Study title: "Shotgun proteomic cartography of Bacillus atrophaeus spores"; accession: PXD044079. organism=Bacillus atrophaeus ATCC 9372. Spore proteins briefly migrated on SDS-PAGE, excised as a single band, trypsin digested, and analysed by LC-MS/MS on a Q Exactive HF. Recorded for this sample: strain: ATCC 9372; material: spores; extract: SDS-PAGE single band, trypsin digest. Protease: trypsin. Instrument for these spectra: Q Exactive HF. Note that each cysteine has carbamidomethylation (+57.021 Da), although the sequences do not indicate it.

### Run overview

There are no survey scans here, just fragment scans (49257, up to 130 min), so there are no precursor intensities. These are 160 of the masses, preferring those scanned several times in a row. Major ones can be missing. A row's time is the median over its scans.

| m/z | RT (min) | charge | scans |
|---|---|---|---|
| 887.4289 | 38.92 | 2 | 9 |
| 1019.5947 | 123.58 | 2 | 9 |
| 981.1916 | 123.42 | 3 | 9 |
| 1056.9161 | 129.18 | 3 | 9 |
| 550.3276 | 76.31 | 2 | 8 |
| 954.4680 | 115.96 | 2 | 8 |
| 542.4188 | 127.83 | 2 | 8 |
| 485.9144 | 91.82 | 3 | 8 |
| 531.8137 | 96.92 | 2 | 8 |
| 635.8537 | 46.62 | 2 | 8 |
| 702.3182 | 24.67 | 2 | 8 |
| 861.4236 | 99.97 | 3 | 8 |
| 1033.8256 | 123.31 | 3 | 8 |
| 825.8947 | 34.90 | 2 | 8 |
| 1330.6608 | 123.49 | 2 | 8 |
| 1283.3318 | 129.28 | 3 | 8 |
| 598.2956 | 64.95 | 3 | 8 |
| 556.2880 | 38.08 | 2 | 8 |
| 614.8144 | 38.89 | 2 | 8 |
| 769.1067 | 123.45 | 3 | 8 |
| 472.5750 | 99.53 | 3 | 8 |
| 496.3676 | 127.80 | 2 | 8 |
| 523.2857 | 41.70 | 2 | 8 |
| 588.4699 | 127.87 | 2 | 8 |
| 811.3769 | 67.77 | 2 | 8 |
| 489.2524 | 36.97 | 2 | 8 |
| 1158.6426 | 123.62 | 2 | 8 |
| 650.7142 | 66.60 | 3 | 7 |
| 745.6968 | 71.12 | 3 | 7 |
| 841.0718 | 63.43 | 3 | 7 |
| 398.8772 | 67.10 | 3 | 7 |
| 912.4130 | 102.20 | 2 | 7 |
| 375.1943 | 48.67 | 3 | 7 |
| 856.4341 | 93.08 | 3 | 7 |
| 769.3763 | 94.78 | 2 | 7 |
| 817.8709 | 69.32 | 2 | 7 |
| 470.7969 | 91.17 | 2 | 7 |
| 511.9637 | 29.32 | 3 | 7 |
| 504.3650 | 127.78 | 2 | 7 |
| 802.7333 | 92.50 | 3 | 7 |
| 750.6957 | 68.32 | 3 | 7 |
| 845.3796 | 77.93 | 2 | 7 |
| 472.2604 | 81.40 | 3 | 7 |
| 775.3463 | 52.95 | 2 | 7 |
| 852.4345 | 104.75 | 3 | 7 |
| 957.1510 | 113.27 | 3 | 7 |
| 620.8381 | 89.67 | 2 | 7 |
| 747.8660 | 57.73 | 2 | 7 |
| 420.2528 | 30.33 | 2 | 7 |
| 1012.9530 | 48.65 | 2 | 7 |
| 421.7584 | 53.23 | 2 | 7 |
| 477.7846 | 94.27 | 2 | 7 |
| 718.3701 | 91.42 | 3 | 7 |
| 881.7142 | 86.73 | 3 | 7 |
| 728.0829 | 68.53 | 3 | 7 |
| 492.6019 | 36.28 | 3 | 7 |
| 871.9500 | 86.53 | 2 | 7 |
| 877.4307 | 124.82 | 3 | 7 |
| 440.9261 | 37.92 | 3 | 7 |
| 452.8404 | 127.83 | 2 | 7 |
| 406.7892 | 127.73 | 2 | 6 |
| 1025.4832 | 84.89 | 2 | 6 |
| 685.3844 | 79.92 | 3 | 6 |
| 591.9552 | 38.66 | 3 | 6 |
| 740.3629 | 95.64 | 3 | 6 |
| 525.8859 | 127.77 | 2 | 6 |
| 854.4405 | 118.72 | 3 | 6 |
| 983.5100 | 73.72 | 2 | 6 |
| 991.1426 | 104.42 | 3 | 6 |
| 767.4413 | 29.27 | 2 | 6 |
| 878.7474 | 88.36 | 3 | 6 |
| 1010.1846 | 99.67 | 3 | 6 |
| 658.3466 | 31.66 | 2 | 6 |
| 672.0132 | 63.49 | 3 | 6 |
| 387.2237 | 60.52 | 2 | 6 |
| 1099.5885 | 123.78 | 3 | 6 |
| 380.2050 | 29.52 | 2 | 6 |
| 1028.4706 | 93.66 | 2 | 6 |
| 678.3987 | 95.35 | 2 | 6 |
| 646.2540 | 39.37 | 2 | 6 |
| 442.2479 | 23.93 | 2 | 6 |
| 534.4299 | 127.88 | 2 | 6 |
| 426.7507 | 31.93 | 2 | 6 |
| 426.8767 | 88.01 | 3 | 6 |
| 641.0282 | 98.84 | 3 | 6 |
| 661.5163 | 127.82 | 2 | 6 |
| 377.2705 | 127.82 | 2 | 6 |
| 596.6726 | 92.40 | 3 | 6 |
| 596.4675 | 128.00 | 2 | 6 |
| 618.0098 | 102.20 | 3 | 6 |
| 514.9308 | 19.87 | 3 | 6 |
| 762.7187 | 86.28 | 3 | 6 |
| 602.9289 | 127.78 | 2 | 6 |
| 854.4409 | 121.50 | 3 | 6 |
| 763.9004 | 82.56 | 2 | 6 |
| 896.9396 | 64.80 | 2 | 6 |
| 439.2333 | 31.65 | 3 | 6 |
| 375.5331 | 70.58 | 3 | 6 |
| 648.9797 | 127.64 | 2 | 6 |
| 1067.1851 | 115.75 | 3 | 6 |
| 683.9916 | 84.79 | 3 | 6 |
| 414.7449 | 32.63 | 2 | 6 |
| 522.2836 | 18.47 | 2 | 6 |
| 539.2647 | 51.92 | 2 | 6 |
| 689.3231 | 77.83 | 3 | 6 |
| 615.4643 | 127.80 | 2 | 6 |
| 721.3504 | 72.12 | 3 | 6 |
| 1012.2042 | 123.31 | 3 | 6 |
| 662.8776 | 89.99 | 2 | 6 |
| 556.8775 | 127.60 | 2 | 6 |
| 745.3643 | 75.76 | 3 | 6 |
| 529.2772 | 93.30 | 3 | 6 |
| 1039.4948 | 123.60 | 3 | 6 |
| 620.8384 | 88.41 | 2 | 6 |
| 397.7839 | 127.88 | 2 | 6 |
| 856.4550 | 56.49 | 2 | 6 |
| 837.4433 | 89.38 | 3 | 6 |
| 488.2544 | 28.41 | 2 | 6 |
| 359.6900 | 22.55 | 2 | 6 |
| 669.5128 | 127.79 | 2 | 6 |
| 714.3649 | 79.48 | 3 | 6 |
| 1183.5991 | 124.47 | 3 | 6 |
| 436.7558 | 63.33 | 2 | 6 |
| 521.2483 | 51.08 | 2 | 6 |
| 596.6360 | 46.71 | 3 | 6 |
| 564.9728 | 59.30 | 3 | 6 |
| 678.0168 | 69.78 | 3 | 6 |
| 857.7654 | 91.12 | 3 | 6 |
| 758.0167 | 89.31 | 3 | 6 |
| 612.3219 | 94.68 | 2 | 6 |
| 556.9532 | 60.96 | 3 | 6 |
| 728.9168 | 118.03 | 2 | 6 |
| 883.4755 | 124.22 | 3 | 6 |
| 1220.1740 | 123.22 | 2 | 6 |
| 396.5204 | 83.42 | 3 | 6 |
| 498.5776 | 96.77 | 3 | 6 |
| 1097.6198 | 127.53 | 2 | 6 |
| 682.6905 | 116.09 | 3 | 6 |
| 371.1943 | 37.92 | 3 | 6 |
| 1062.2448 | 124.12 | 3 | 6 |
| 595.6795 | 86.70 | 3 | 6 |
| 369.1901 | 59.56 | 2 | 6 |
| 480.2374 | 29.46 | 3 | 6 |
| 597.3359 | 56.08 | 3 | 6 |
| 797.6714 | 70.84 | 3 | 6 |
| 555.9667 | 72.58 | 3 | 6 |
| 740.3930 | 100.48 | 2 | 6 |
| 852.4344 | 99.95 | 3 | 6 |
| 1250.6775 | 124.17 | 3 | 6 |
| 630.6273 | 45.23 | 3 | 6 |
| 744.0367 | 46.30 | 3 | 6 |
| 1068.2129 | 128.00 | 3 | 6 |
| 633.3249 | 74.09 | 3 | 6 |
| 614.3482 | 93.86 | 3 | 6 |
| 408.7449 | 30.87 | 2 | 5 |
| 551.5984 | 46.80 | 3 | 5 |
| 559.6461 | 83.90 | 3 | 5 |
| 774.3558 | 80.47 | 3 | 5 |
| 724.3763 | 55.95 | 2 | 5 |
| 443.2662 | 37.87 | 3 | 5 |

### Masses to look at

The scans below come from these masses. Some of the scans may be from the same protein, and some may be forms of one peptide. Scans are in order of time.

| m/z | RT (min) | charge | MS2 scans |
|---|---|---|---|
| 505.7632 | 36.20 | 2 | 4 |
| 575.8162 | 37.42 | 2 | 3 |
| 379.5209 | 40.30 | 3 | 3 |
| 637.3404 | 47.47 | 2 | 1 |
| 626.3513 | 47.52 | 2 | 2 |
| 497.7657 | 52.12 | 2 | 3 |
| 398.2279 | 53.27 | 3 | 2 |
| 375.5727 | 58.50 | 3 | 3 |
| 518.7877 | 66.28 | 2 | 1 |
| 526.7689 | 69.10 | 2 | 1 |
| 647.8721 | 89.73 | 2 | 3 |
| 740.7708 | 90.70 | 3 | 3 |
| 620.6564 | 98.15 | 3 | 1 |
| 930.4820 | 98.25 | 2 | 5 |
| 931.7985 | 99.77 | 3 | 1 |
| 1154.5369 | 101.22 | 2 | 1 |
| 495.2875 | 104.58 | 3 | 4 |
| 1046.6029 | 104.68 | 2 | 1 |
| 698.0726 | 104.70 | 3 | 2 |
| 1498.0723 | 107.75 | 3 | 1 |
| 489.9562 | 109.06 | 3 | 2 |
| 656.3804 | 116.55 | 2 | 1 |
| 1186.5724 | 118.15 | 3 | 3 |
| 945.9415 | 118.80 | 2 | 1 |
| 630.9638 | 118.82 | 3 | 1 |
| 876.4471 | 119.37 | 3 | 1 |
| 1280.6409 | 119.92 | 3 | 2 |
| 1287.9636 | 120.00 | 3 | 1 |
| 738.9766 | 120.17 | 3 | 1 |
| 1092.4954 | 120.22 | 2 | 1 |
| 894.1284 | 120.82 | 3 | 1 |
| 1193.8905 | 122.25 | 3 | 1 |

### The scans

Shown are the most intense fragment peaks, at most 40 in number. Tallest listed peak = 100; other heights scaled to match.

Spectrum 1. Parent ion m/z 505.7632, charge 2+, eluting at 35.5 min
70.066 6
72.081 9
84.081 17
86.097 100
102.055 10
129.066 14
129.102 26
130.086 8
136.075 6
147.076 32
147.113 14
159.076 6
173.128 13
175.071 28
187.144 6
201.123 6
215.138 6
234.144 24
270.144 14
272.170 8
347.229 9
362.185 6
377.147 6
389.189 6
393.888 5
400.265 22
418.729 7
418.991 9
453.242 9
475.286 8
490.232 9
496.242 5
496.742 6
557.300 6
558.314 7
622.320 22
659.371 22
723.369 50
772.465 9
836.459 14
Likeliest peptide: SSLTM(+15.99)QISK (confidence 0.99)
Ions assigned:
84.081: immonium K-17
86.097: immonium L/I
129.102: y1-18
130.086: y1-17
147.076: a2
147.113: y1
173.128: internal-SL-28
175.071: b2
187.144: internal-LT-28
201.123: internal-SL
215.138: internal-LT
234.144: y2
270.144: b3-18
347.229: y3
362.185: y6(2+)
377.147: internal-TM(+15.99)Q
418.729: y7(2+)
453.242: y8-18(2+)
475.286: y4
490.232: internal-LTM(+15.99)Q
622.320: y5
659.371: y6-64
723.369: y6
836.459: y7

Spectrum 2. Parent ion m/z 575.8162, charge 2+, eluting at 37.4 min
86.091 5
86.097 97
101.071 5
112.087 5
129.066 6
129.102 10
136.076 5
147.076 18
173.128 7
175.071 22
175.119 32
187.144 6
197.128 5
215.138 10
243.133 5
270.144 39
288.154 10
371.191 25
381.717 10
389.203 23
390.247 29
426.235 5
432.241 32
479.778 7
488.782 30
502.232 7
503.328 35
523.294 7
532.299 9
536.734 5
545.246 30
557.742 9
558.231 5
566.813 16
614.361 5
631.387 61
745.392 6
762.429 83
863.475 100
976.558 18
Against scan 1, the neutral mass is about 140.11 Da heavier. The peaks in common include scan 1's b2. Shifted by that mass, divided by the ion's charge: scan 1's y5 to 762.429 (y6 here), y6 to 863.475 (y7 here), y6(2+) to 432.241 (y7(2+) here), y7 to 976.558 (y8 here), y7(2+) to 488.782 (y8(2+) here).
Likeliest peptide: SSLTMQISKR (confidence 0.99)
Ions assigned:
86.097: immonium L/I
101.071: immonium Q
112.087: immonium R-17
147.076: a2
175.071: b2
175.119: y1
187.144: internal-LT-28
197.128: internal-LT-18
215.138: internal-LT
270.144: b3-18
288.154: b3
371.191: b4-18
381.717: y6(2+)
389.203: b4
390.247: y3
432.241: y7(2+)
479.778: y8-18(2+)
488.782: y8(2+)
502.232: b5-18
503.328: y4
523.294: y9-18(2+)
532.299: y9(2+)
566.813: precursor-18(2+)
614.361: y5-17
631.387: y5
762.429: y6
863.475: y7
976.558: y8

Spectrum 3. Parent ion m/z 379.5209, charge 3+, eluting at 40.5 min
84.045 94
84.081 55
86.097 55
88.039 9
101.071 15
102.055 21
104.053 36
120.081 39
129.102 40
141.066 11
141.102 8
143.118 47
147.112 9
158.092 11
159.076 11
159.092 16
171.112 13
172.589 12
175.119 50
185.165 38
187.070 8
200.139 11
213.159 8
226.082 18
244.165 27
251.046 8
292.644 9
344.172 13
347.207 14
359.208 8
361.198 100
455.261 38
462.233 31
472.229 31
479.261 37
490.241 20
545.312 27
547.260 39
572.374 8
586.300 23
Likeliest peptide: KAFDQGEWR (confidence 0.99)
Ions assigned:
84.045: immonium E-18
84.081: immonium K-17
88.039: immonium D
101.071: immonium Q
102.055: immonium E
120.081: immonium F
158.092: y1-17
159.092: immonium W
172.589: y2-17(2+)
175.119: y1
200.139: b2
344.172: y2-17
347.207: b3
361.198: y2
462.233: b4
472.229: y3-18
490.241: y3
547.260: y4

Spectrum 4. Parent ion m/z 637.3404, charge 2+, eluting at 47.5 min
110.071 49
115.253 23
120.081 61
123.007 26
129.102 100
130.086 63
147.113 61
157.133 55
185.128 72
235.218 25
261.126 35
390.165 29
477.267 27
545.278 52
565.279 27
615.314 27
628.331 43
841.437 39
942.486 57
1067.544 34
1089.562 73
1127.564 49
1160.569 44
Likeliest peptide: IAFTGSTEIGKK with a sodium ion in place of a proton (+21.982 Da); the site is not settled (confidence 0.40); or something unlisted (confidence 0.60)
Ions assigned:
120.081: immonium F
129.102: y1-18
130.086: y1-17
147.113: y1
157.133: a2
185.128: b2
545.278: y10(2+)
628.331: precursor-18(2+)
841.437: y8
942.486: y9
1089.562: y10
1127.564: b11

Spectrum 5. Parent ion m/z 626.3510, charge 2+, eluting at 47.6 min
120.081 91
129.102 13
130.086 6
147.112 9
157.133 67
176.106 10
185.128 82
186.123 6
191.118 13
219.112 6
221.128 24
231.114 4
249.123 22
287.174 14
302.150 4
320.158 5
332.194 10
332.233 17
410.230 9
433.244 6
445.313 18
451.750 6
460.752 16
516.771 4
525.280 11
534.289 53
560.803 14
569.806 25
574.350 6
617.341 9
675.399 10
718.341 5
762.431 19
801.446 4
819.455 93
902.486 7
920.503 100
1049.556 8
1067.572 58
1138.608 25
Likeliest peptide: IAFTGSTEIGKK (confidence 0.99)
Ions assigned:
120.081: immonium F
129.102: y1-18
130.086: y1-17
147.112: y1
157.133: a2
185.128: b2
186.123: internal-GK
191.118: internal-AF-28
219.112: internal-AF
221.128: internal-FT-28
231.114: internal-FT-18
249.123: internal-FT
302.150: internal-AFT-18
320.158: internal-AFT
332.194: b3
410.230: y8(2+)
433.244: b4
445.313: y4
451.750: y9-18(2+)
460.752: y9(2+)
525.280: y10-18(2+)
534.289: y10(2+)
560.803: y11-18(2+)
569.806: y11(2+)
574.350: y5
617.341: precursor-18(2+)
675.399: y6
762.431: y7
801.446: y8-18
819.455: y8
902.486: y9-18
920.503: y9
1049.556: y10-18
1067.572: y10
1138.608: y11

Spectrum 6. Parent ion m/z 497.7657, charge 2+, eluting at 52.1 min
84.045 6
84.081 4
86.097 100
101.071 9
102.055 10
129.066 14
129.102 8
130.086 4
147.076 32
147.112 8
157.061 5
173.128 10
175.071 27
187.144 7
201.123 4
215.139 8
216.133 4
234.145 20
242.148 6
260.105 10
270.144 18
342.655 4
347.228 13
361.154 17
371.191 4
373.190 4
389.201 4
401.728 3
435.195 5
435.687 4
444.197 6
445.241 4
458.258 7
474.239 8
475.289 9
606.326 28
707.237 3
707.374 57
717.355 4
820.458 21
Relative to scan 1, this peptide measures about 16.00 Da lighter. Shared peaks include scan 1's b2, y1, y2, y3 and y4. Moved by the same mass: that scan's y5 to 606.326, y6 to 707.374, y7 to 820.458.
Likeliest peptide: SSLTMQISK (confidence 0.99)
Ions assigned:
84.045: immonium Q-17
84.081: immonium K-17
86.097: immonium L/I
101.071: immonium Q
129.102: y1-18
130.086: y1-17
147.076: a2
147.112: y1
157.061: b2-18
173.128: internal-SL-28
175.071: b2
187.144: internal-LT-28
201.123: internal-SL
215.139: internal-LT
216.133: y2-18
234.145: y2
242.148: internal-QI
260.105: internal-MQ
270.144: b3-18
347.228: y3
361.154: internal-TMQ
371.191: b4-18
373.190: internal-MQI
389.201: b4
401.728: y7-18(2+)
445.241: y8-18(2+)
458.258: y4-17
474.239: internal-LTMQ
475.289: y4
606.326: y5
707.374: y6
820.458: y7

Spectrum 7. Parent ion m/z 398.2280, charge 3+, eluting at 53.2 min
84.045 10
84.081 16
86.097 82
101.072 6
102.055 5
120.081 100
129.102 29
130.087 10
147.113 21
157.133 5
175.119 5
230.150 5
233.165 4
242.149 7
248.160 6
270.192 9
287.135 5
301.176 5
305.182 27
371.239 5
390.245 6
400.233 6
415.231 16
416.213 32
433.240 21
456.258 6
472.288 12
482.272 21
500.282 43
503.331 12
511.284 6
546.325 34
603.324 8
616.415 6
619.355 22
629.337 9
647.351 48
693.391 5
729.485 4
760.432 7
Likeliest peptide: RLETFLQGTK (confidence 0.99)
Ions assigned:
84.045: immonium E-18
84.081: immonium K-17
86.097: immonium L/I
101.072: immonium Q
102.055: immonium E
120.081: immonium F
129.102: y1-18
130.087: y1-17
147.113: y1
230.150: y2-18
242.149: internal-LQ
248.160: y2
270.192: b2
287.135: internal-QGT
305.182: y3
371.239: a3
415.231: y4-18
416.213: y4-17
433.240: y4
472.288: a4
482.272: b4-18
500.282: b4
546.325: y5
619.355: a5
629.337: b5-18
647.351: b5
693.391: y6
760.432: b6

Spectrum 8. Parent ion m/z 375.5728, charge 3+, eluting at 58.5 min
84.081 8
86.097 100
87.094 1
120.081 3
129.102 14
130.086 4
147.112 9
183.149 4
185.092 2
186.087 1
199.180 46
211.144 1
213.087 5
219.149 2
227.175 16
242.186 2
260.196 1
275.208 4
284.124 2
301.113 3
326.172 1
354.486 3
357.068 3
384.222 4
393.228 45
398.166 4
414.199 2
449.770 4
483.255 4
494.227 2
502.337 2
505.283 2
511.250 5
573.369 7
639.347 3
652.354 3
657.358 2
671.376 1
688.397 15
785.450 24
Likeliest peptide: IILPDANLKK (confidence 0.99)
Ions assigned:
84.081: immonium K-17
86.097: immonium L/I
129.102: y1-18
130.086: y1-17
147.112: y1
183.149: internal-LP-28
185.092: internal-PD-28
186.087: internal-AN
199.180: a2
211.144: internal-LP
213.087: internal-PD
227.175: b2
242.186: internal-LK
275.208: y2
284.124: internal-PDA
301.113: internal-DAN
326.172: internal-LPD
384.222: y7-18(2+)
393.228: y7(2+)
398.166: internal-PDAN
414.199: internal-DANL
449.770: y8(2+)
502.337: y4
511.250: internal-PDANL
573.369: y5
639.347: internal-PDANLK
671.376: y6-17
688.397: y6
785.450: y7

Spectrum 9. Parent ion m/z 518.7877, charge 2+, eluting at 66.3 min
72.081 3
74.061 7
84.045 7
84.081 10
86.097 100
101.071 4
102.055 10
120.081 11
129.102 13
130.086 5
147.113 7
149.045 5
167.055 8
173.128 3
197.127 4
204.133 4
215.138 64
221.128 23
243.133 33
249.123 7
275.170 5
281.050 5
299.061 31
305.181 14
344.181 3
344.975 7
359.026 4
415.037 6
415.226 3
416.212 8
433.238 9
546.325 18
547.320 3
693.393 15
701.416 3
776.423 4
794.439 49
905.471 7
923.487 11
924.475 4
Relative to scan 7, the neutral mass is about 156.10 Da lighter. The peaks in common include scan 7's y1, y3, y4, y5 and y6. Shifted by that mass: scan 7's b4 to 344.181 (b3 here).
Likeliest peptide: LETFLQGTK (confidence 0.99)
Ions assigned:
74.061: immonium T
84.045: immonium E-18
84.081: immonium K-17
86.097: immonium L/I
101.071: immonium Q
102.055: immonium E
120.081: immonium F
129.102: y1-18
130.086: y1-17
147.113: y1
215.138: a2
221.128: internal-TF-28
243.133: b2
249.123: internal-TF
305.181: y3
344.181: b3
415.226: y4-18
416.212: y4-17
433.238: y4
546.325: y5
693.393: y6
776.423: y7-18
794.439: y7
905.471: y8-18
923.487: y8

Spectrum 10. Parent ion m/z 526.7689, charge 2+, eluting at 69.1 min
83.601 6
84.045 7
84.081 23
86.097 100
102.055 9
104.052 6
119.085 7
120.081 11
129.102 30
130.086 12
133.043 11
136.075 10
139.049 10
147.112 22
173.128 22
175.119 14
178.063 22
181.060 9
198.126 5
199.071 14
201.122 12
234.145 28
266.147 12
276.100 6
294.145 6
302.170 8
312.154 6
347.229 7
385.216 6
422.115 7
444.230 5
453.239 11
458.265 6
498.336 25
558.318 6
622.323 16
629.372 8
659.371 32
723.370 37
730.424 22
Compared with scan 1, the neutral mass is about 42.01 Da heavier. Recurring here: scan 1's y1, y2, y3, y5 and y6.
Likeliest peptide: (+42.01)-SSLTM(+15.99)QISK (confidence 0.99)
Ions assigned:
84.045: immonium Q-17
84.081: immonium K-17
86.097: immonium L/I
102.055: a1
104.052: immonium M
129.102: y1-18
130.086: y1-17
147.112: y1
173.128: internal-SL-28
199.071: b2-18
201.122: internal-SL
234.145: y2
276.100: internal-M(+15.99)Q
302.170: a3
312.154: b3-18
347.229: y3
453.239: y8-18(2+)
458.265: y4-17
622.323: y5
659.371: y6-64
723.370: y6

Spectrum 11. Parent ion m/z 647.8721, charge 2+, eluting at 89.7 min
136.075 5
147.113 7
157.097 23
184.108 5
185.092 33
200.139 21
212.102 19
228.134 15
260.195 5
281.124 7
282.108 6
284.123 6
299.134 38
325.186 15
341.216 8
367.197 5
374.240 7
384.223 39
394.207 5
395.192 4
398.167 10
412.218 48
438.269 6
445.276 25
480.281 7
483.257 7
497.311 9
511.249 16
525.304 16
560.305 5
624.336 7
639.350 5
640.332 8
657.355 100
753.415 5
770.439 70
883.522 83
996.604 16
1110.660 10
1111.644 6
Likeliest peptide: SPNIILPDANLK (confidence 0.99)
Ions assigned:
147.113: y1
157.097: a2
184.108: internal-PN-28
185.092: b2
200.139: internal-NI-28
212.102: internal-PN
228.134: internal-NI
260.195: y2
281.124: b3-18
282.108: b3-17
284.123: internal-PDA
299.134: b3
325.186: internal-PNI
341.216: internal-NII
374.240: y3
384.223: a4
394.207: b4-18
395.192: b4-17
398.167: internal-PDAN
412.218: b4
438.269: internal-PNII
445.276: y4
497.311: a5
511.249: internal-PDANL
525.304: b5
560.305: y5
640.332: y6-17
657.355: y6
753.415: y7-17
770.439: y7
883.522: y8
996.604: y9
1110.660: y10

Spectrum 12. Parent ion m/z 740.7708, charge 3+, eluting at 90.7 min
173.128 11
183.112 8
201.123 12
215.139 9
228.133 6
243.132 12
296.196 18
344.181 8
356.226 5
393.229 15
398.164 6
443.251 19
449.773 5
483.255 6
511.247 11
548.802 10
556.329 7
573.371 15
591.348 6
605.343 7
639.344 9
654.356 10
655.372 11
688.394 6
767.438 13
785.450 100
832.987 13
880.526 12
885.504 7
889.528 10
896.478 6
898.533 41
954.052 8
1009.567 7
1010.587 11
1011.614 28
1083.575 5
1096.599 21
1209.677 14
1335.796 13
Compared with scan 8, the neutral mass is about 1095.59 Da heavier. The peaks in common include that scan's y5, y6, y7, y7(2+) and y8(2+).
Likeliest peptide: VTLELGGKSPNIILPDANLKK (confidence 0.99)
Ions assigned:
173.128: a2
183.112: b2-18
201.123: b2
215.139: internal-TL
228.133: internal-NI
243.132: internal-LE
296.196: b3-18
344.181: internal-TLE
356.226: internal-NLK
393.229: y7(2+)
398.164: internal-PDAN
443.251: b4
449.773: y8(2+)
511.247: internal-PDANL
548.802: b11(2+)
556.329: b5
573.371: y5
605.343: b12(2+)
639.344: internal-PDANLK
688.394: y6
767.438: y7-18
785.450: y7
832.987: y16(2+)
880.526: y8-18
885.504: b9
889.528: y17(2+)
898.533: y8
954.052: y18(2+)
1010.587: y19(2+)
1011.614: y9
1096.599: b11
1209.677: b12
1335.796: y12

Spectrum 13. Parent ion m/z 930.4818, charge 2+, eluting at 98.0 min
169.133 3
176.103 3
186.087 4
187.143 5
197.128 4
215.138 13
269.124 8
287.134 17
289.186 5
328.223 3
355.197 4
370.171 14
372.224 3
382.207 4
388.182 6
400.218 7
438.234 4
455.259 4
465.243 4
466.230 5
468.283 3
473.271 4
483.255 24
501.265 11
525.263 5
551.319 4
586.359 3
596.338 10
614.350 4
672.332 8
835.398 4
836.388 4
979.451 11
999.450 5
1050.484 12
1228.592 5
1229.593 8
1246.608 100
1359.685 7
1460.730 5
Likeliest peptide: ITGQTIPVAGSYFNYTK (confidence 0.99)
Ions assigned:
186.087: internal-GQ
187.143: a2
197.128: b2-18
215.138: b2
269.124: internal-TGQ-18
287.134: internal-TGQ
372.224: a4
382.207: b4-18
388.182: internal-TGQT
400.218: b4
473.271: a5
483.255: b5-18
501.265: b5
525.263: y4
596.338: b6-18
614.350: b6
672.332: y5
835.398: y6
979.451: y8
1050.484: y9
1228.592: y11-18
1246.608: y11
1359.685: y12
1460.730: y13

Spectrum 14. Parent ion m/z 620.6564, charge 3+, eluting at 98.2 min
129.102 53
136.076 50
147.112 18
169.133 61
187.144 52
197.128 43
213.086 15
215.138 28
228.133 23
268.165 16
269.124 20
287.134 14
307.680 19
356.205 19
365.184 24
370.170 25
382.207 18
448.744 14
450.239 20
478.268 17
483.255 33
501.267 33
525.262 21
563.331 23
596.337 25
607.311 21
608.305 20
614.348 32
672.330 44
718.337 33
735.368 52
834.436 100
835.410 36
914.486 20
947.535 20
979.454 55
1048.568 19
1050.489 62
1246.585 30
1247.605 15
Same neutral mass as scan 13, in a different charge state and at about the same time. Shared peaks include scan 13's b2, b5, b6, y4, y5, y6, y8 and y9.
Likeliest peptide: ITGQTIPVAGSYFNYTK (confidence 0.99)
Ions assigned:
129.102: y1-18
136.076: immonium Y
147.112: y1
187.144: a2
197.128: b2-18
215.138: b2
228.133: internal-VAG
268.165: internal-PVA
269.124: internal-TGQ-18
287.134: internal-TGQ
382.207: b4-18
483.255: b5-18
501.267: b5
525.262: y4
596.337: b6-18
614.348: b6
672.330: y5
835.410: y6
979.454: y8
1050.489: y9
Likely co-fragmented peptide: AKKDELQTIVQELSMK/3 at m/z 621.01, with y3 365.184, y4 478.268, y5 607.311, y6 735.368, y7 834.436, b8 914.486, y9 1048.568

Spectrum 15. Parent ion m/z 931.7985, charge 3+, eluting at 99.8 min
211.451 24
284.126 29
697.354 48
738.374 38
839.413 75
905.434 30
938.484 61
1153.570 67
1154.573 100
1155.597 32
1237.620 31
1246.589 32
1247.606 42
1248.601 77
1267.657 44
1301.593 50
Likeliest peptide: VFIQKDRYDEVVSEM(+15.99)VTYAESLR (confidence 0.90)
Ions assigned:
697.354: b11(2+)
738.374: y6
839.413: y7
938.484: y8
1301.593: y11

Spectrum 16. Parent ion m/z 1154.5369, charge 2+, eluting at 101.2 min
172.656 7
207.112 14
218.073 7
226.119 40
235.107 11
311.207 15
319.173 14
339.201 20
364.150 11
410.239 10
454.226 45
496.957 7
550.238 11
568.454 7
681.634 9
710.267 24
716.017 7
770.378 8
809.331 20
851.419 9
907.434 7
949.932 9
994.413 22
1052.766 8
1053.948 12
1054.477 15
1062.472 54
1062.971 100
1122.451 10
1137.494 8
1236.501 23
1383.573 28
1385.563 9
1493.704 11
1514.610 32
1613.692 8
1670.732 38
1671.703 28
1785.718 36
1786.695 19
Likeliest peptide: AIPGALN(+0.98)GVMFNQGQVCCAGSR (confidence 0.95)
Ions assigned:
226.119: internal-PGA
311.207: a4
319.173: y3
339.201: b4
410.239: b5
454.226: internal-PGALN(+0.98)
550.238: y5
710.267: y6
809.331: y7
949.932: y17(2+)
994.413: y9
1053.948: y20-17(2+)
1062.472: y20(2+)
1062.971: y20(2+) 13C
1236.501: y11
1383.573: y12
1514.610: y13
1613.692: y14
1670.732: y15
1785.718: y16

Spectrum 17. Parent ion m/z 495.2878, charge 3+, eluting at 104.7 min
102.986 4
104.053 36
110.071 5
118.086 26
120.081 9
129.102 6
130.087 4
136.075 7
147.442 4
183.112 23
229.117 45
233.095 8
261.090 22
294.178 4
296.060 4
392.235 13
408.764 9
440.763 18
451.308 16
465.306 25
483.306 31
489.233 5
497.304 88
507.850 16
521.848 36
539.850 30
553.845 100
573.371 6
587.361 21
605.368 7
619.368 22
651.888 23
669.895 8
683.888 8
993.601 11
Likeliest peptide: RRPM(+15.99)ILPIIMEV (confidence 0.99)
Ions assigned:
104.053: immonium M
118.086: y1
229.117: y2-18
233.095: internal-ME-28
261.090: internal-ME
392.235: b6(2+)
440.763: b7(2+)
497.304: b8(2+)
553.845: b9(2+)
619.368: b10(2+)
683.888: b11(2+)
993.601: b8

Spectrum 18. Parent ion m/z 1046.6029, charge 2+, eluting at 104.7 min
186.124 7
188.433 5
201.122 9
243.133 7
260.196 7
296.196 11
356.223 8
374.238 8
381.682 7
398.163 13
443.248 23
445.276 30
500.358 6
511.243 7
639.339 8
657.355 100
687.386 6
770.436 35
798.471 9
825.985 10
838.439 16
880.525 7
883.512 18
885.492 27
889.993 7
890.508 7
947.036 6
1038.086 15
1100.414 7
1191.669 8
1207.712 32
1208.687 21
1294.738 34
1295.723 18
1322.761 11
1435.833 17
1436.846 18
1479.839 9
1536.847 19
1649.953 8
Against scan 12, this peptide measures about 128.10 Da lighter. Shared peaks include that scan's b2, b4 and b9. Moved by the same mass: that scan's y5 to 445.276 (y4 here), y7 to 657.355 (y6 here), y8 to 770.436 (y7 here), y9 to 883.512 (y8 here), y12 to 1207.712 (y11 here).
Likeliest peptide: VTLELGGKSPNIILPDANLK (confidence 0.99)
Ions assigned:
186.124: internal-GK
201.122: b2
243.133: internal-LE
260.196: y2
296.196: b3-18
374.238: y3
398.163: internal-PDAN
443.248: b4
445.276: y4
639.339: y6-18
657.355: y6
770.436: y7
798.471: b8
883.512: y8
885.492: b9
889.993: y17(2+)
1038.086: precursor-17(2+)
1191.669: b12-18
1207.712: y11
1294.738: y12
1322.761: b13
1435.833: b14
1436.846: b14 13C
1479.839: y14
1536.847: y15
1649.953: y16

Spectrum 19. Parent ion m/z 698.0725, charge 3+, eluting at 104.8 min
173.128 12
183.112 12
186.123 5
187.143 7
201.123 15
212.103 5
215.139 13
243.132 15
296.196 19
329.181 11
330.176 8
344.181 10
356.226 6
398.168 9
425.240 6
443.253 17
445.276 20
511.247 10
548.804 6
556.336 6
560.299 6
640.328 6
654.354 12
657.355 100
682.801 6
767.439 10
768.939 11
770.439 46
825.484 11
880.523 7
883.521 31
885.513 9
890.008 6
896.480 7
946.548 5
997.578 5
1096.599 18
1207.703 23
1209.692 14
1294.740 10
Same neutral mass as scan 18, at another charge and at about the same time. Shared peaks include that scan's b4, y4, y6, y7, y8, y11, y12 and y17(2+).
Likeliest peptide: VTLELGGKSPNIILPDANLK (confidence 0.99)
Ions assigned:
173.128: a2
183.112: b2-18
186.123: internal-GK
187.143: internal-TL-28
201.123: b2
212.103: internal-PN
215.139: internal-TL
243.132: internal-LE
296.196: b3-18
329.181: y6(2+)
330.176: internal-GGKS
344.181: internal-TLE
356.226: y3-18
398.168: internal-PDAN
425.240: b4-18
443.253: b4
445.276: y4
511.247: internal-PDANL
548.804: b11(2+)
556.336: b5
560.299: y5
640.328: y6-17
657.355: y6
768.939: y15(2+)
770.439: y7
825.484: y16(2+)
883.521: y8
885.513: b9
890.008: y17(2+)
946.548: y18(2+)
1096.599: b11
1207.703: y11
1209.692: b12
1294.740: y12

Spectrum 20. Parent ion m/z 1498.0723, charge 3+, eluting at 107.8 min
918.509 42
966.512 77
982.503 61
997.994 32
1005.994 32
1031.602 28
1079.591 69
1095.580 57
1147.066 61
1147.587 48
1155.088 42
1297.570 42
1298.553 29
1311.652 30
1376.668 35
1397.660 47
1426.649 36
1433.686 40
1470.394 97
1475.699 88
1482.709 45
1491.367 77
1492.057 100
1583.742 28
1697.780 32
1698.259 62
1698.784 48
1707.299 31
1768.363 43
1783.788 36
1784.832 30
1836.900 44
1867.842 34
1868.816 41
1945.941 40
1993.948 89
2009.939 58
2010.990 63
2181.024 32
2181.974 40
Likeliest peptide: LADLM(+15.99)EEHQTELAQLETLDNGKPISETTNGDIPLAIEHMR isolated at M+3 (confidence 0.45); or LADLMEEHQTELAQLETLDNGKPISETTNGDIPLAIEHM(+15.99)R isolated at M+3 (confidence 0.15); or something unlisted (confidence 0.40)
Ions assigned (top candidate):
966.512: y8
1079.591: y9
1147.066: y21(2+)
1311.652: y24(2+)
1426.649: b12
1491.367: precursor-17(3+)
1867.842: b16
1993.948: y18

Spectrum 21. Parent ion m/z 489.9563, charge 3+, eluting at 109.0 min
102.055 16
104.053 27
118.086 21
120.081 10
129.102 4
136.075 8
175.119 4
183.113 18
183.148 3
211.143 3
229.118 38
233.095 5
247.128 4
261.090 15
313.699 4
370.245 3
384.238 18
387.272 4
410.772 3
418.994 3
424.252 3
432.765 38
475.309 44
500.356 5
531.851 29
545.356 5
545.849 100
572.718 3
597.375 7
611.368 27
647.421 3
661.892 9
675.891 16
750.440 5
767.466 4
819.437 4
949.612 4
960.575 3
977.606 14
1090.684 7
Relative to scan 17, the neutral mass is about 15.99 Da lighter. Recurring here: that scan's y1. Moved by the same mass, divided by the ion's charge: scan 17's b6(2+) to 384.238, b7(2+) to 432.765, b8 to 977.606, b9(2+) to 545.849, b10(2+) to 611.368.
Likeliest peptide: RRPMILPIIMEV (confidence 0.99)
Ions assigned:
102.055: immonium E
104.053: immonium M
118.086: y1
183.148: internal-LP-28
211.143: internal-LP
229.118: y2-18
233.095: internal-ME-28
247.128: y2
261.090: internal-ME
384.238: b6(2+)
424.252: b7-17(2+)
432.765: b7(2+)
545.849: b9(2+)
611.368: b10(2+)
675.891: b11(2+)
750.440: b6-17
767.466: b6
949.612: a8
960.575: b8-17
977.606: b8
1090.684: b9
Likely co-fragmented peptide: TFRETLAFLIVR/3 at m/z 489.29, with y1 175.119, y3 387.272, y4 500.356, y5 647.421, b7 819.437

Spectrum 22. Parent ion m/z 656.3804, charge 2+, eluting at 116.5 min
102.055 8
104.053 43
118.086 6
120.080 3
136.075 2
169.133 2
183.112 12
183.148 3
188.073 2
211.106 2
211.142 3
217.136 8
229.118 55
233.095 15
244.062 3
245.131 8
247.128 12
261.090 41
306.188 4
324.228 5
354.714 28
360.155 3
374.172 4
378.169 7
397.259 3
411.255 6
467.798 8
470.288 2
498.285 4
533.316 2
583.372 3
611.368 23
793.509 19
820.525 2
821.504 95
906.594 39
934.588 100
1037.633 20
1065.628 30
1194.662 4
Relative to scan 21, the neutral mass is about 156.10 Da lighter. Shared peaks include that scan's y1 and y2. Moved by the same mass, divided by the ion's charge: that scan's b6 to 611.368 (b5 here), b6(2+) to 306.188 (b5(2+) here), b7(2+) to 354.714 (b6(2+) here), b8 to 821.504 (b7 here), b9 to 934.588 (b8 here).
Likeliest peptide: RPMILPIIMEV (confidence 0.99)
Ions assigned:
102.055: immonium E
104.053: immonium M
118.086: y1
183.148: internal-LP-28
211.142: internal-LP
217.136: internal-MI-28
229.118: y2-18
233.095: internal-ME-28
245.131: internal-MI
247.128: y2
261.090: internal-ME
306.188: b5(2+)
324.228: internal-ILP
354.714: b6(2+)
360.155: y3-18
374.172: internal-IME
378.169: y3
411.255: b7(2+)
467.798: b8(2+)
470.288: a4
498.285: b4
533.316: b9(2+)
583.372: a5
611.368: b5
793.509: a7
821.504: b7
906.594: a8
934.588: b8
1037.633: a9
1065.628: b9
1194.662: b10

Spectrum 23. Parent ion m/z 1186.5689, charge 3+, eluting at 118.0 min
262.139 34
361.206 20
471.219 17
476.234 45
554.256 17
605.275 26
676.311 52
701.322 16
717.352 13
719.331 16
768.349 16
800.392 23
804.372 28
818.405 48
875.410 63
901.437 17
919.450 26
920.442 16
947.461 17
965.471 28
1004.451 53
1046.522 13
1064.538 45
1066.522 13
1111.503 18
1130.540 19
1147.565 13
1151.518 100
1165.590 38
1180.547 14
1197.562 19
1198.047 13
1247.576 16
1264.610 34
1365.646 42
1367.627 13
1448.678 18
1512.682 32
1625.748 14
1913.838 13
Likeliest peptide: FVPSASGATFVTPNPATGETLM(+15.99)TLFEAQAEDVDK (confidence 0.99)
Ions assigned:
262.139: y2
361.206: y3
471.219: internal-PSASGA
476.234: y4
605.275: y5
676.311: y6
717.352: b8
800.392: b9-18
804.372: y7
818.405: b9
875.410: y8
947.461: b10-18
965.471: b10
1004.451: y9
1046.522: b11-18
1064.538: b11
1147.565: b12-18
1151.518: y10
1165.590: b12
1180.547: precursor-18(3+)
1247.576: y23(2+)
1264.610: y11
1365.646: y12
1448.678: y13-64
1512.682: y13
1625.748: y14

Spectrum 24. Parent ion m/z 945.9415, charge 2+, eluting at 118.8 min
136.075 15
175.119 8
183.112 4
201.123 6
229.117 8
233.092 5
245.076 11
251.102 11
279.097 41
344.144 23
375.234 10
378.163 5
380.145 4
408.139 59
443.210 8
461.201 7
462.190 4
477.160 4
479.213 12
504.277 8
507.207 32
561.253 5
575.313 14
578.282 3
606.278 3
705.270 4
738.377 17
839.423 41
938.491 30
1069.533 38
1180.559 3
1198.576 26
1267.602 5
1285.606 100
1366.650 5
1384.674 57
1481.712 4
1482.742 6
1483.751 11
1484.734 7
Against scan 15, the neutral mass is about 902.51 Da lighter. Shared peaks include that scan's y6, y7 and y8.
Likeliest peptide: YDEVVSEMVTYAESLR (confidence 0.99)
Ions assigned:
136.075: immonium Y
175.119: y1
183.112: internal-VT-18
201.123: internal-VT
229.117: internal-EV
245.076: internal-DE
251.102: a2
279.097: b2
344.144: internal-DEV
375.234: y3
380.145: a3
408.139: b3
443.210: internal-DEVV
479.213: a4
504.277: y4
507.207: b4
575.313: y5
578.282: a5
606.278: b5
738.377: y6
839.423: y7
938.491: y8
1069.533: y9
1180.559: y10-18
1198.576: y10
1267.602: y11-18
1285.606: y11
1384.674: y12
1483.751: y13

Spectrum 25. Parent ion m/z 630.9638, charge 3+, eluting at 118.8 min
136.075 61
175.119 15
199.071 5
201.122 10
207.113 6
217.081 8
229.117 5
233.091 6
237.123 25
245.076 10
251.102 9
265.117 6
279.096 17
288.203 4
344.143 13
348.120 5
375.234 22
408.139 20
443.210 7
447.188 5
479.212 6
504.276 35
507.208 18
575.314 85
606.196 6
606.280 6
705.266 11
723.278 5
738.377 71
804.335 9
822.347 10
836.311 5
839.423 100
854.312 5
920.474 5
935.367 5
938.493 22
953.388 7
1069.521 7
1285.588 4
Same neutral mass as scan 24, in a different charge state and at about the same time. The peaks in common include that scan's y1, y3, y4, y5, y6, y7, y8 and y9.
Likeliest peptide: YDEVVSEMVTYAESLR (confidence 0.99)
Ions assigned:
136.075: immonium Y
175.119: y1
199.071: internal-SE-18
201.122: internal-VT
217.081: internal-SE
229.117: internal-EV
237.123: internal-TY-28
245.076: internal-DE
251.102: a2
265.117: internal-TY
279.096: b2
288.203: y2
344.143: internal-DEV
348.120: internal-SEM
375.234: y3
408.139: b3
443.210: internal-DEVV
447.188: internal-VSEM
479.212: a4
504.276: y4
507.208: b4
575.314: y5
606.280: b5
738.377: y6
804.335: b7-18
822.347: b7
839.423: y7
920.474: y8-18
938.493: y8
953.388: b8
1069.521: y9

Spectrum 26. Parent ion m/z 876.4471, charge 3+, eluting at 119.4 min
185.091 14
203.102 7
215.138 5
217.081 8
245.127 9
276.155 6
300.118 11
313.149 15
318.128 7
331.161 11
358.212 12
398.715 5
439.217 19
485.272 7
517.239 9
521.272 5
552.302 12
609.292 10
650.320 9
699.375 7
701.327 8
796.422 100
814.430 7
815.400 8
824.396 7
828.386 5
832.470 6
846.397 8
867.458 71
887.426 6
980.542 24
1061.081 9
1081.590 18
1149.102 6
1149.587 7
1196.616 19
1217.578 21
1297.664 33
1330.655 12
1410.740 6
Likeliest peptide: TTQWSEIKNEITDTLAPFLYEK (confidence 0.99)
Ions assigned:
185.091: b2-18
203.102: b2
215.138: internal-IT
217.081: internal-SE
245.127: internal-PF
276.155: y2
300.118: internal-TDT-18
313.149: b3-18
318.128: internal-TDT
331.161: b3
358.212: internal-PFL
398.715: y6(2+)
439.217: y3
485.272: internal-EIKN
517.239: b4
521.272: internal-PFLY
552.302: y4
609.292: b10(2+)
650.320: internal-PFLYE
699.375: y5
796.422: y6
824.396: b14(2+)
828.386: b7-18
846.397: b7
867.458: y7
980.542: y8
1081.590: y9
1196.616: y10
1217.578: b10
1297.664: y11
1330.655: b11
1410.740: y12

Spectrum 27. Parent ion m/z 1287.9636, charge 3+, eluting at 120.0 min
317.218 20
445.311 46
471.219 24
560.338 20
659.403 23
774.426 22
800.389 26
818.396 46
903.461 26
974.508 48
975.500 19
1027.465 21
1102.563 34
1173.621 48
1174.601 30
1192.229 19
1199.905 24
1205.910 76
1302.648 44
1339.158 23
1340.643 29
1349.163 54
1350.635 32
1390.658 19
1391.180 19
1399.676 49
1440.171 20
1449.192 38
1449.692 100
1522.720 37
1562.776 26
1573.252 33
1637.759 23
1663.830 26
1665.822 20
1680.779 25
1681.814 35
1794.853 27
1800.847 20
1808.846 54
Likeliest peptide: FVPSASGATFVTPNPATGETLMTLFEAQAEDVDKAVK with a sodium ion in place of a proton (+21.982 Da) (unlocalised) (confidence 0.90)
Ions assigned:
317.218: y3
445.311: y4
471.219: internal-PSASGA
560.338: y5
659.403: y6
774.426: y7
800.389: b9-18
818.396: b9
903.461: y8
974.508: y9
1102.563: y10
1173.621: y11
1205.910: y35(3+)
1302.648: y12
1340.643: y25-17(2+)
1349.163: y25(2+)
1390.658: y26-18(2+)
1391.180: y26-17(2+)
1399.676: y26(2+)
1440.171: y27-18(2+)
1449.192: y27(2+)
1449.692: y13
1522.720: y28(2+)
1562.776: y14
1573.252: y29(2+)
1663.830: y15
1680.779: y32(2+)
1794.853: y16
1808.846: b35(2+)

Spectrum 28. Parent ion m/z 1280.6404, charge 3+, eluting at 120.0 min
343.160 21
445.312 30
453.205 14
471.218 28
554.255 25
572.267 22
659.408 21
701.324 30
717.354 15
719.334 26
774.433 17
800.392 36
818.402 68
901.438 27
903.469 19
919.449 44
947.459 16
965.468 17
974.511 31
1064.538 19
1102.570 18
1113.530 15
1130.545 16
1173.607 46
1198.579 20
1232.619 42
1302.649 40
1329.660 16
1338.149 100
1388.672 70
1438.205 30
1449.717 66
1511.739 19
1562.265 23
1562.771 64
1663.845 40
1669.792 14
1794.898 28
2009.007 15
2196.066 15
Compared with scan 27, this peptide measures about 21.97 Da lighter. Recurring here: scan 27's y7, y8, y9, y10, y11, y12, y13 and y15. Shifted by that mass, divided by the ion's charge: that scan's y25(2+) to 1338.149, y26(2+) to 1388.672, y28(2+) to 1511.739, y29(2+) to 1562.265.
Likeliest peptide: FVPSASGATFVTPNPATGETLMTLFEAQAEDVDKAVK (confidence 0.99)
Ions assigned:
343.160: internal-PSAS
445.312: y4
471.218: internal-PSASGA
659.408: y6
717.354: b8
774.433: y7
800.392: b9-18
818.402: b9
903.469: y8
947.459: b10-18
965.468: b10
974.511: y9
1064.538: b11
1102.570: y10
1173.607: y11
1232.619: y23(2+)
1302.649: y12
1338.149: y25(2+)
1388.672: y26(2+)
1449.717: y13
1511.739: y28(2+)
1562.265: y29(2+)
1562.771: y29(2+) 13C
1663.845: y15
1794.898: y16
2009.007: y18

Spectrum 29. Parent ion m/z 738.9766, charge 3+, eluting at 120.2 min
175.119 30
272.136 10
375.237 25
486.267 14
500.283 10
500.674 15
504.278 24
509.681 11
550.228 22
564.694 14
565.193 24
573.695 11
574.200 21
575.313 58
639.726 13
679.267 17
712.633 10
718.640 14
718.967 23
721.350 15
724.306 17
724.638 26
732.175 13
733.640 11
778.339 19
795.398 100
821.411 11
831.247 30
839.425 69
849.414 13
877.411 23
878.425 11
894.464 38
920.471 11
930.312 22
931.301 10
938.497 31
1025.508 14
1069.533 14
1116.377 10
Against scan 25, this peptide measures about 324.04 Da heavier. The peaks in common include that scan's y1, y3, y4, y5, y7, y8 and y9. Shifted by that mass: that scan's b3 to 732.175 (b5 here), b4 to 831.247 (b6 here), b5 to 930.312 (b7 here).
Likeliest peptide: DRYDEVVSEMVTYAESLR with an iron(III) ion in place of three protons (+52.911 Da) (unlocalised) (confidence 0.90)
Ions assigned:
175.119: y1
272.136: b2
375.237: y3
486.267: y4-18
504.278: y4
550.228: b4
564.694: b9-18(2+)
565.193: b9-17(2+)
573.695: b9(2+)
575.313: y5
721.350: y6-17
732.175: b5
821.411: y7-18
831.247: b6
839.425: y7
920.471: y8-18
930.312: b7
938.497: y8
1069.533: y9

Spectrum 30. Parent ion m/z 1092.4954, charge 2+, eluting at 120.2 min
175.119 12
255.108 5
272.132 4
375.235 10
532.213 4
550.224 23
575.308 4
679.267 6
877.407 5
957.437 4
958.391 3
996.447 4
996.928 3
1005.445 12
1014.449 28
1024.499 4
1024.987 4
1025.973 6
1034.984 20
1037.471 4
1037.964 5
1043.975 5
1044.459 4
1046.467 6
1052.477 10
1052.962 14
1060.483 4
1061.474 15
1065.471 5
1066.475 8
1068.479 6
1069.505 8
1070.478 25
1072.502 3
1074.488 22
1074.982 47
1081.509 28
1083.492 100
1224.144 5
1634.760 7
Likeliest peptide: DRYDEVVSEMVTYAESLR, carrying a sodium ion in place of a proton (+21.982 Da) at an undetermined site (confidence 0.40); or something unlisted (confidence 0.60)
Ions assigned:
175.119: y1
255.108: b2-17
272.132: b2
375.235: y3
532.213: b4-18
550.224: b4
575.308: y5
679.267: b5
877.407: b7
996.447: b17-18(2+)
996.928: b17-17(2+)
1005.445: b17(2+)
1025.973: y17-18(2+)
1034.984: y17(2+)
1083.492: precursor-18(2+)
1634.760: y14

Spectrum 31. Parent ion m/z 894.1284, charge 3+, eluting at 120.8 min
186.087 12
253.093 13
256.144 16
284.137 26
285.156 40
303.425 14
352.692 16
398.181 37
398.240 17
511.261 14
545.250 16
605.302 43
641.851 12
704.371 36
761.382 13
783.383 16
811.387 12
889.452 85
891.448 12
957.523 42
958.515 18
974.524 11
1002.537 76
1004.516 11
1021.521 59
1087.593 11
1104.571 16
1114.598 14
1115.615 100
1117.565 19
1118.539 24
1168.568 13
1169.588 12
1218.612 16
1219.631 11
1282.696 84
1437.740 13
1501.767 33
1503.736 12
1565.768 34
Likeliest peptide: HDPVGVVGQIIPWNFPLLM(+15.99)AM(+15.99)WK (confidence 0.90)
Ions assigned:
186.087: internal-GQ
253.093: b2
256.144: internal-PW-28
284.137: internal-PW
285.156: internal-VGQ
352.692: b7(2+)
398.181: internal-PWN
398.240: internal-VGQI
511.261: y8(2+)
545.250: internal-PWNF
605.302: b6
704.371: b7
761.382: b8
783.383: y12(2+)
811.387: y6
889.452: b9
957.523: y8-64
1002.537: b10
1021.521: y8
1115.615: b11
1168.568: y9
1501.767: y12-64
1565.768: y12

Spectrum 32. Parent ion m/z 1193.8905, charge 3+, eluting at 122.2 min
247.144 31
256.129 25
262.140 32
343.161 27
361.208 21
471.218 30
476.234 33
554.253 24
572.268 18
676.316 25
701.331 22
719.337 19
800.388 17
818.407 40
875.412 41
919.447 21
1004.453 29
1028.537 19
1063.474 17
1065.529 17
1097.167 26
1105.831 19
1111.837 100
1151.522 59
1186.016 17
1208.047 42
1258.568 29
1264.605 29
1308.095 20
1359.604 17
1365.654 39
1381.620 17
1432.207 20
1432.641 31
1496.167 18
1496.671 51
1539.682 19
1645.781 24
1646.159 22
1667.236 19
Against scan 23, this peptide measures about 21.96 Da heavier. Shared peaks include scan 23's y3, y4, y6, y8, y9, y10, y11 and y12. Moved by the same mass, divided by the ion's charge: that scan's y23(2+) to 1258.568.
Likeliest peptide: FVPSASGATFVTPNPATGETLMTLFEAQAEDVDK, carrying a calcium ion in place of two protons (+37.947 Da) at an undetermined site (confidence 0.90)
Ions assigned:
247.144: b2
256.129: internal-PSA
262.140: y2
343.161: internal-PSAS
361.208: y3
471.218: internal-PSASGA
476.234: y4
676.316: y6
800.388: b9-18
818.407: b9
875.412: y8
1004.453: y9
1111.837: y32(3+)
1151.522: y10
1208.047: y22(2+)
1258.568: y23(2+)
1264.605: y11
1308.095: y24(2+)
1365.654: y12
1381.620: y25(2+)
1496.167: y28(2+)
1496.671: y28(2+) 13C
1539.682: y29(2+)

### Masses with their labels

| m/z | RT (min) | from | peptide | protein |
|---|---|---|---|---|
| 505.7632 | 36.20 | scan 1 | SSLTM(+15.99)QISK | Aldehyde dehydrogenase (A0ABM5LXD2) |
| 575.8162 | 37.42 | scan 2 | SSLTMQISKR | Aldehyde dehydrogenase (A0ABM5LXD2) |
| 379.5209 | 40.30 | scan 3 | KAFDQGEWR | Aldehyde dehydrogenase (A0ABM5LXD2) |
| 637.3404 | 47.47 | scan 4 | IAFTGSTEIGKK and a sodium ion in place of a proton (+21.982 Da), position not fixed by the fragments (only a guess) | Aldehyde dehydrogenase (A0ABM5LXD2), if the peptide is right |
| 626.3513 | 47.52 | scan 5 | IAFTGSTEIGKK | Aldehyde dehydrogenase (A0ABM5LXD2) |
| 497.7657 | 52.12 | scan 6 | SSLTMQISK | Aldehyde dehydrogenase (A0ABM5LXD2) |
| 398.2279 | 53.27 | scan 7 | RLETFLQGTK | Aldehyde dehydrogenase (A0ABM5LXD2) |
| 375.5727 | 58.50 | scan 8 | IILPDANLKK | Aldehyde dehydrogenase (A0ABM5LXD2) |
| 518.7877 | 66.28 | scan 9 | LETFLQGTK | Aldehyde dehydrogenase (A0ABM5LXD2) |
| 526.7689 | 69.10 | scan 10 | (+42.01)-SSLTM(+15.99)QISK | Aldehyde dehydrogenase (A0ABM5LXD2) |
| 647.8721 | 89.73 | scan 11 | SPNIILPDANLK | Aldehyde dehydrogenase (A0ABM5LXD2) |
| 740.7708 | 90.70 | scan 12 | VTLELGGKSPNIILPDANLKK | Aldehyde dehydrogenase (A0ABM5LXD2) |
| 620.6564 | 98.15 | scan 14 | ITGQTIPVAGSYFNYTK | Aldehyde dehydrogenase (A0ABM5LXD2) |
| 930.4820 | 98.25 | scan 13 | ITGQTIPVAGSYFNYTK | Aldehyde dehydrogenase (A0ABM5LXD2) |
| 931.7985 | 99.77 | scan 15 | VFIQKDRYDEVVSEM(+15.99)VTYAESLR | Aldehyde dehydrogenase (A0ABM5LXD2) |
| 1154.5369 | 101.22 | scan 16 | AIPGALN(+0.98)GVMFNQGQVCCAGSR | Aldehyde dehydrogenase (A0ABM5LXD2) |
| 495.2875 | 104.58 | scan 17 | RRPM(+15.99)ILPIIMEV | rnj |
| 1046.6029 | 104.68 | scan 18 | VTLELGGKSPNIILPDANLK | Aldehyde dehydrogenase (A0ABM5LXD2) |
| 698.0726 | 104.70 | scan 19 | VTLELGGKSPNIILPDANLK | Aldehyde dehydrogenase (A0ABM5LXD2) |
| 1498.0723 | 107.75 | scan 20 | LADLM(+15.99)EEHQTELAQLETLDNGKPISETTNGDIPLAIEHMR isolated at M+3 (only a guess) | Aldehyde dehydrogenase (A0ABM5LXD2), if the peptide is right |
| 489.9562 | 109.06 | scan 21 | RRPMILPIIMEV | rnj |
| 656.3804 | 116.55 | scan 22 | RPMILPIIMEV | rnj |
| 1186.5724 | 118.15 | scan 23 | FVPSASGATFVTPNPATGETLM(+15.99)TLFEAQAEDVDK | Aldehyde dehydrogenase (A0ABM5LXD2) |
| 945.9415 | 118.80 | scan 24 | YDEVVSEMVTYAESLR | Aldehyde dehydrogenase (A0ABM5LXD2) |
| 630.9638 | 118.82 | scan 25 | YDEVVSEMVTYAESLR | Aldehyde dehydrogenase (A0ABM5LXD2) |
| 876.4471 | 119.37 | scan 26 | TTQWSEIKNEITDTLAPFLYEK | rnj |
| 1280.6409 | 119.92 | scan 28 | FVPSASGATFVTPNPATGETLMTLFEAQAEDVDKAVK | Aldehyde dehydrogenase (A0ABM5LXD2) |
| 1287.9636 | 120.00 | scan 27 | FVPSASGATFVTPNPATGETLMTLFEAQAEDVDKAVK with a sodium ion in place of a proton (+21.982 Da); the site is not settled | Aldehyde dehydrogenase (A0ABM5LXD2) |
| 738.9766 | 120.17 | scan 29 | DRYDEVVSEMVTYAESLR plus an iron(III) ion in place of three protons (+52.911 Da), site not determined | Aldehyde dehydrogenase (A0ABM5LXD2) |
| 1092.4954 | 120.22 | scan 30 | DRYDEVVSEMVTYAESLR, carrying a sodium ion in place of a proton (+21.982 Da) at an undetermined site (only a guess) | Aldehyde dehydrogenase (A0ABM5LXD2), if the peptide is right |
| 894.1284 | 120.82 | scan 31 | HDPVGVVGQIIPWNFPLLM(+15.99)AM(+15.99)WK | Aldehyde dehydrogenase (A0ABM5LXD2) |
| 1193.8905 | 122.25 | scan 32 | FVPSASGATFVTPNPATGETLMTLFEAQAEDVDK, carrying a calcium ion in place of two protons (+37.947 Da) at an undetermined site | Aldehyde dehydrogenase (A0ABM5LXD2) |

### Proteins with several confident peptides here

- Scans 1, 2, 3, 5, 6, 7, 8, 9, 10, 11, 12, 13, 14, 15, 16, 18, 19, 23, 24, 25, 27, 28, 29, 31 and 32: 18 peptides of Aldehyde dehydrogenase (BATR1942_08325, A0ABM5LXD2). These scans cover residues 2-20, 28-64, 68-76, 138-177, 240-251 and 263-328 of its 495 residues. Scans 4, 20 and 30 may belong here too.
- Scans 17, 21, 22 and 26: 3 peptides of Ribonuclease J (rnj, A0ABM5LVU7). These scans cover residues 520-541 and 544-555 of its 555 residues.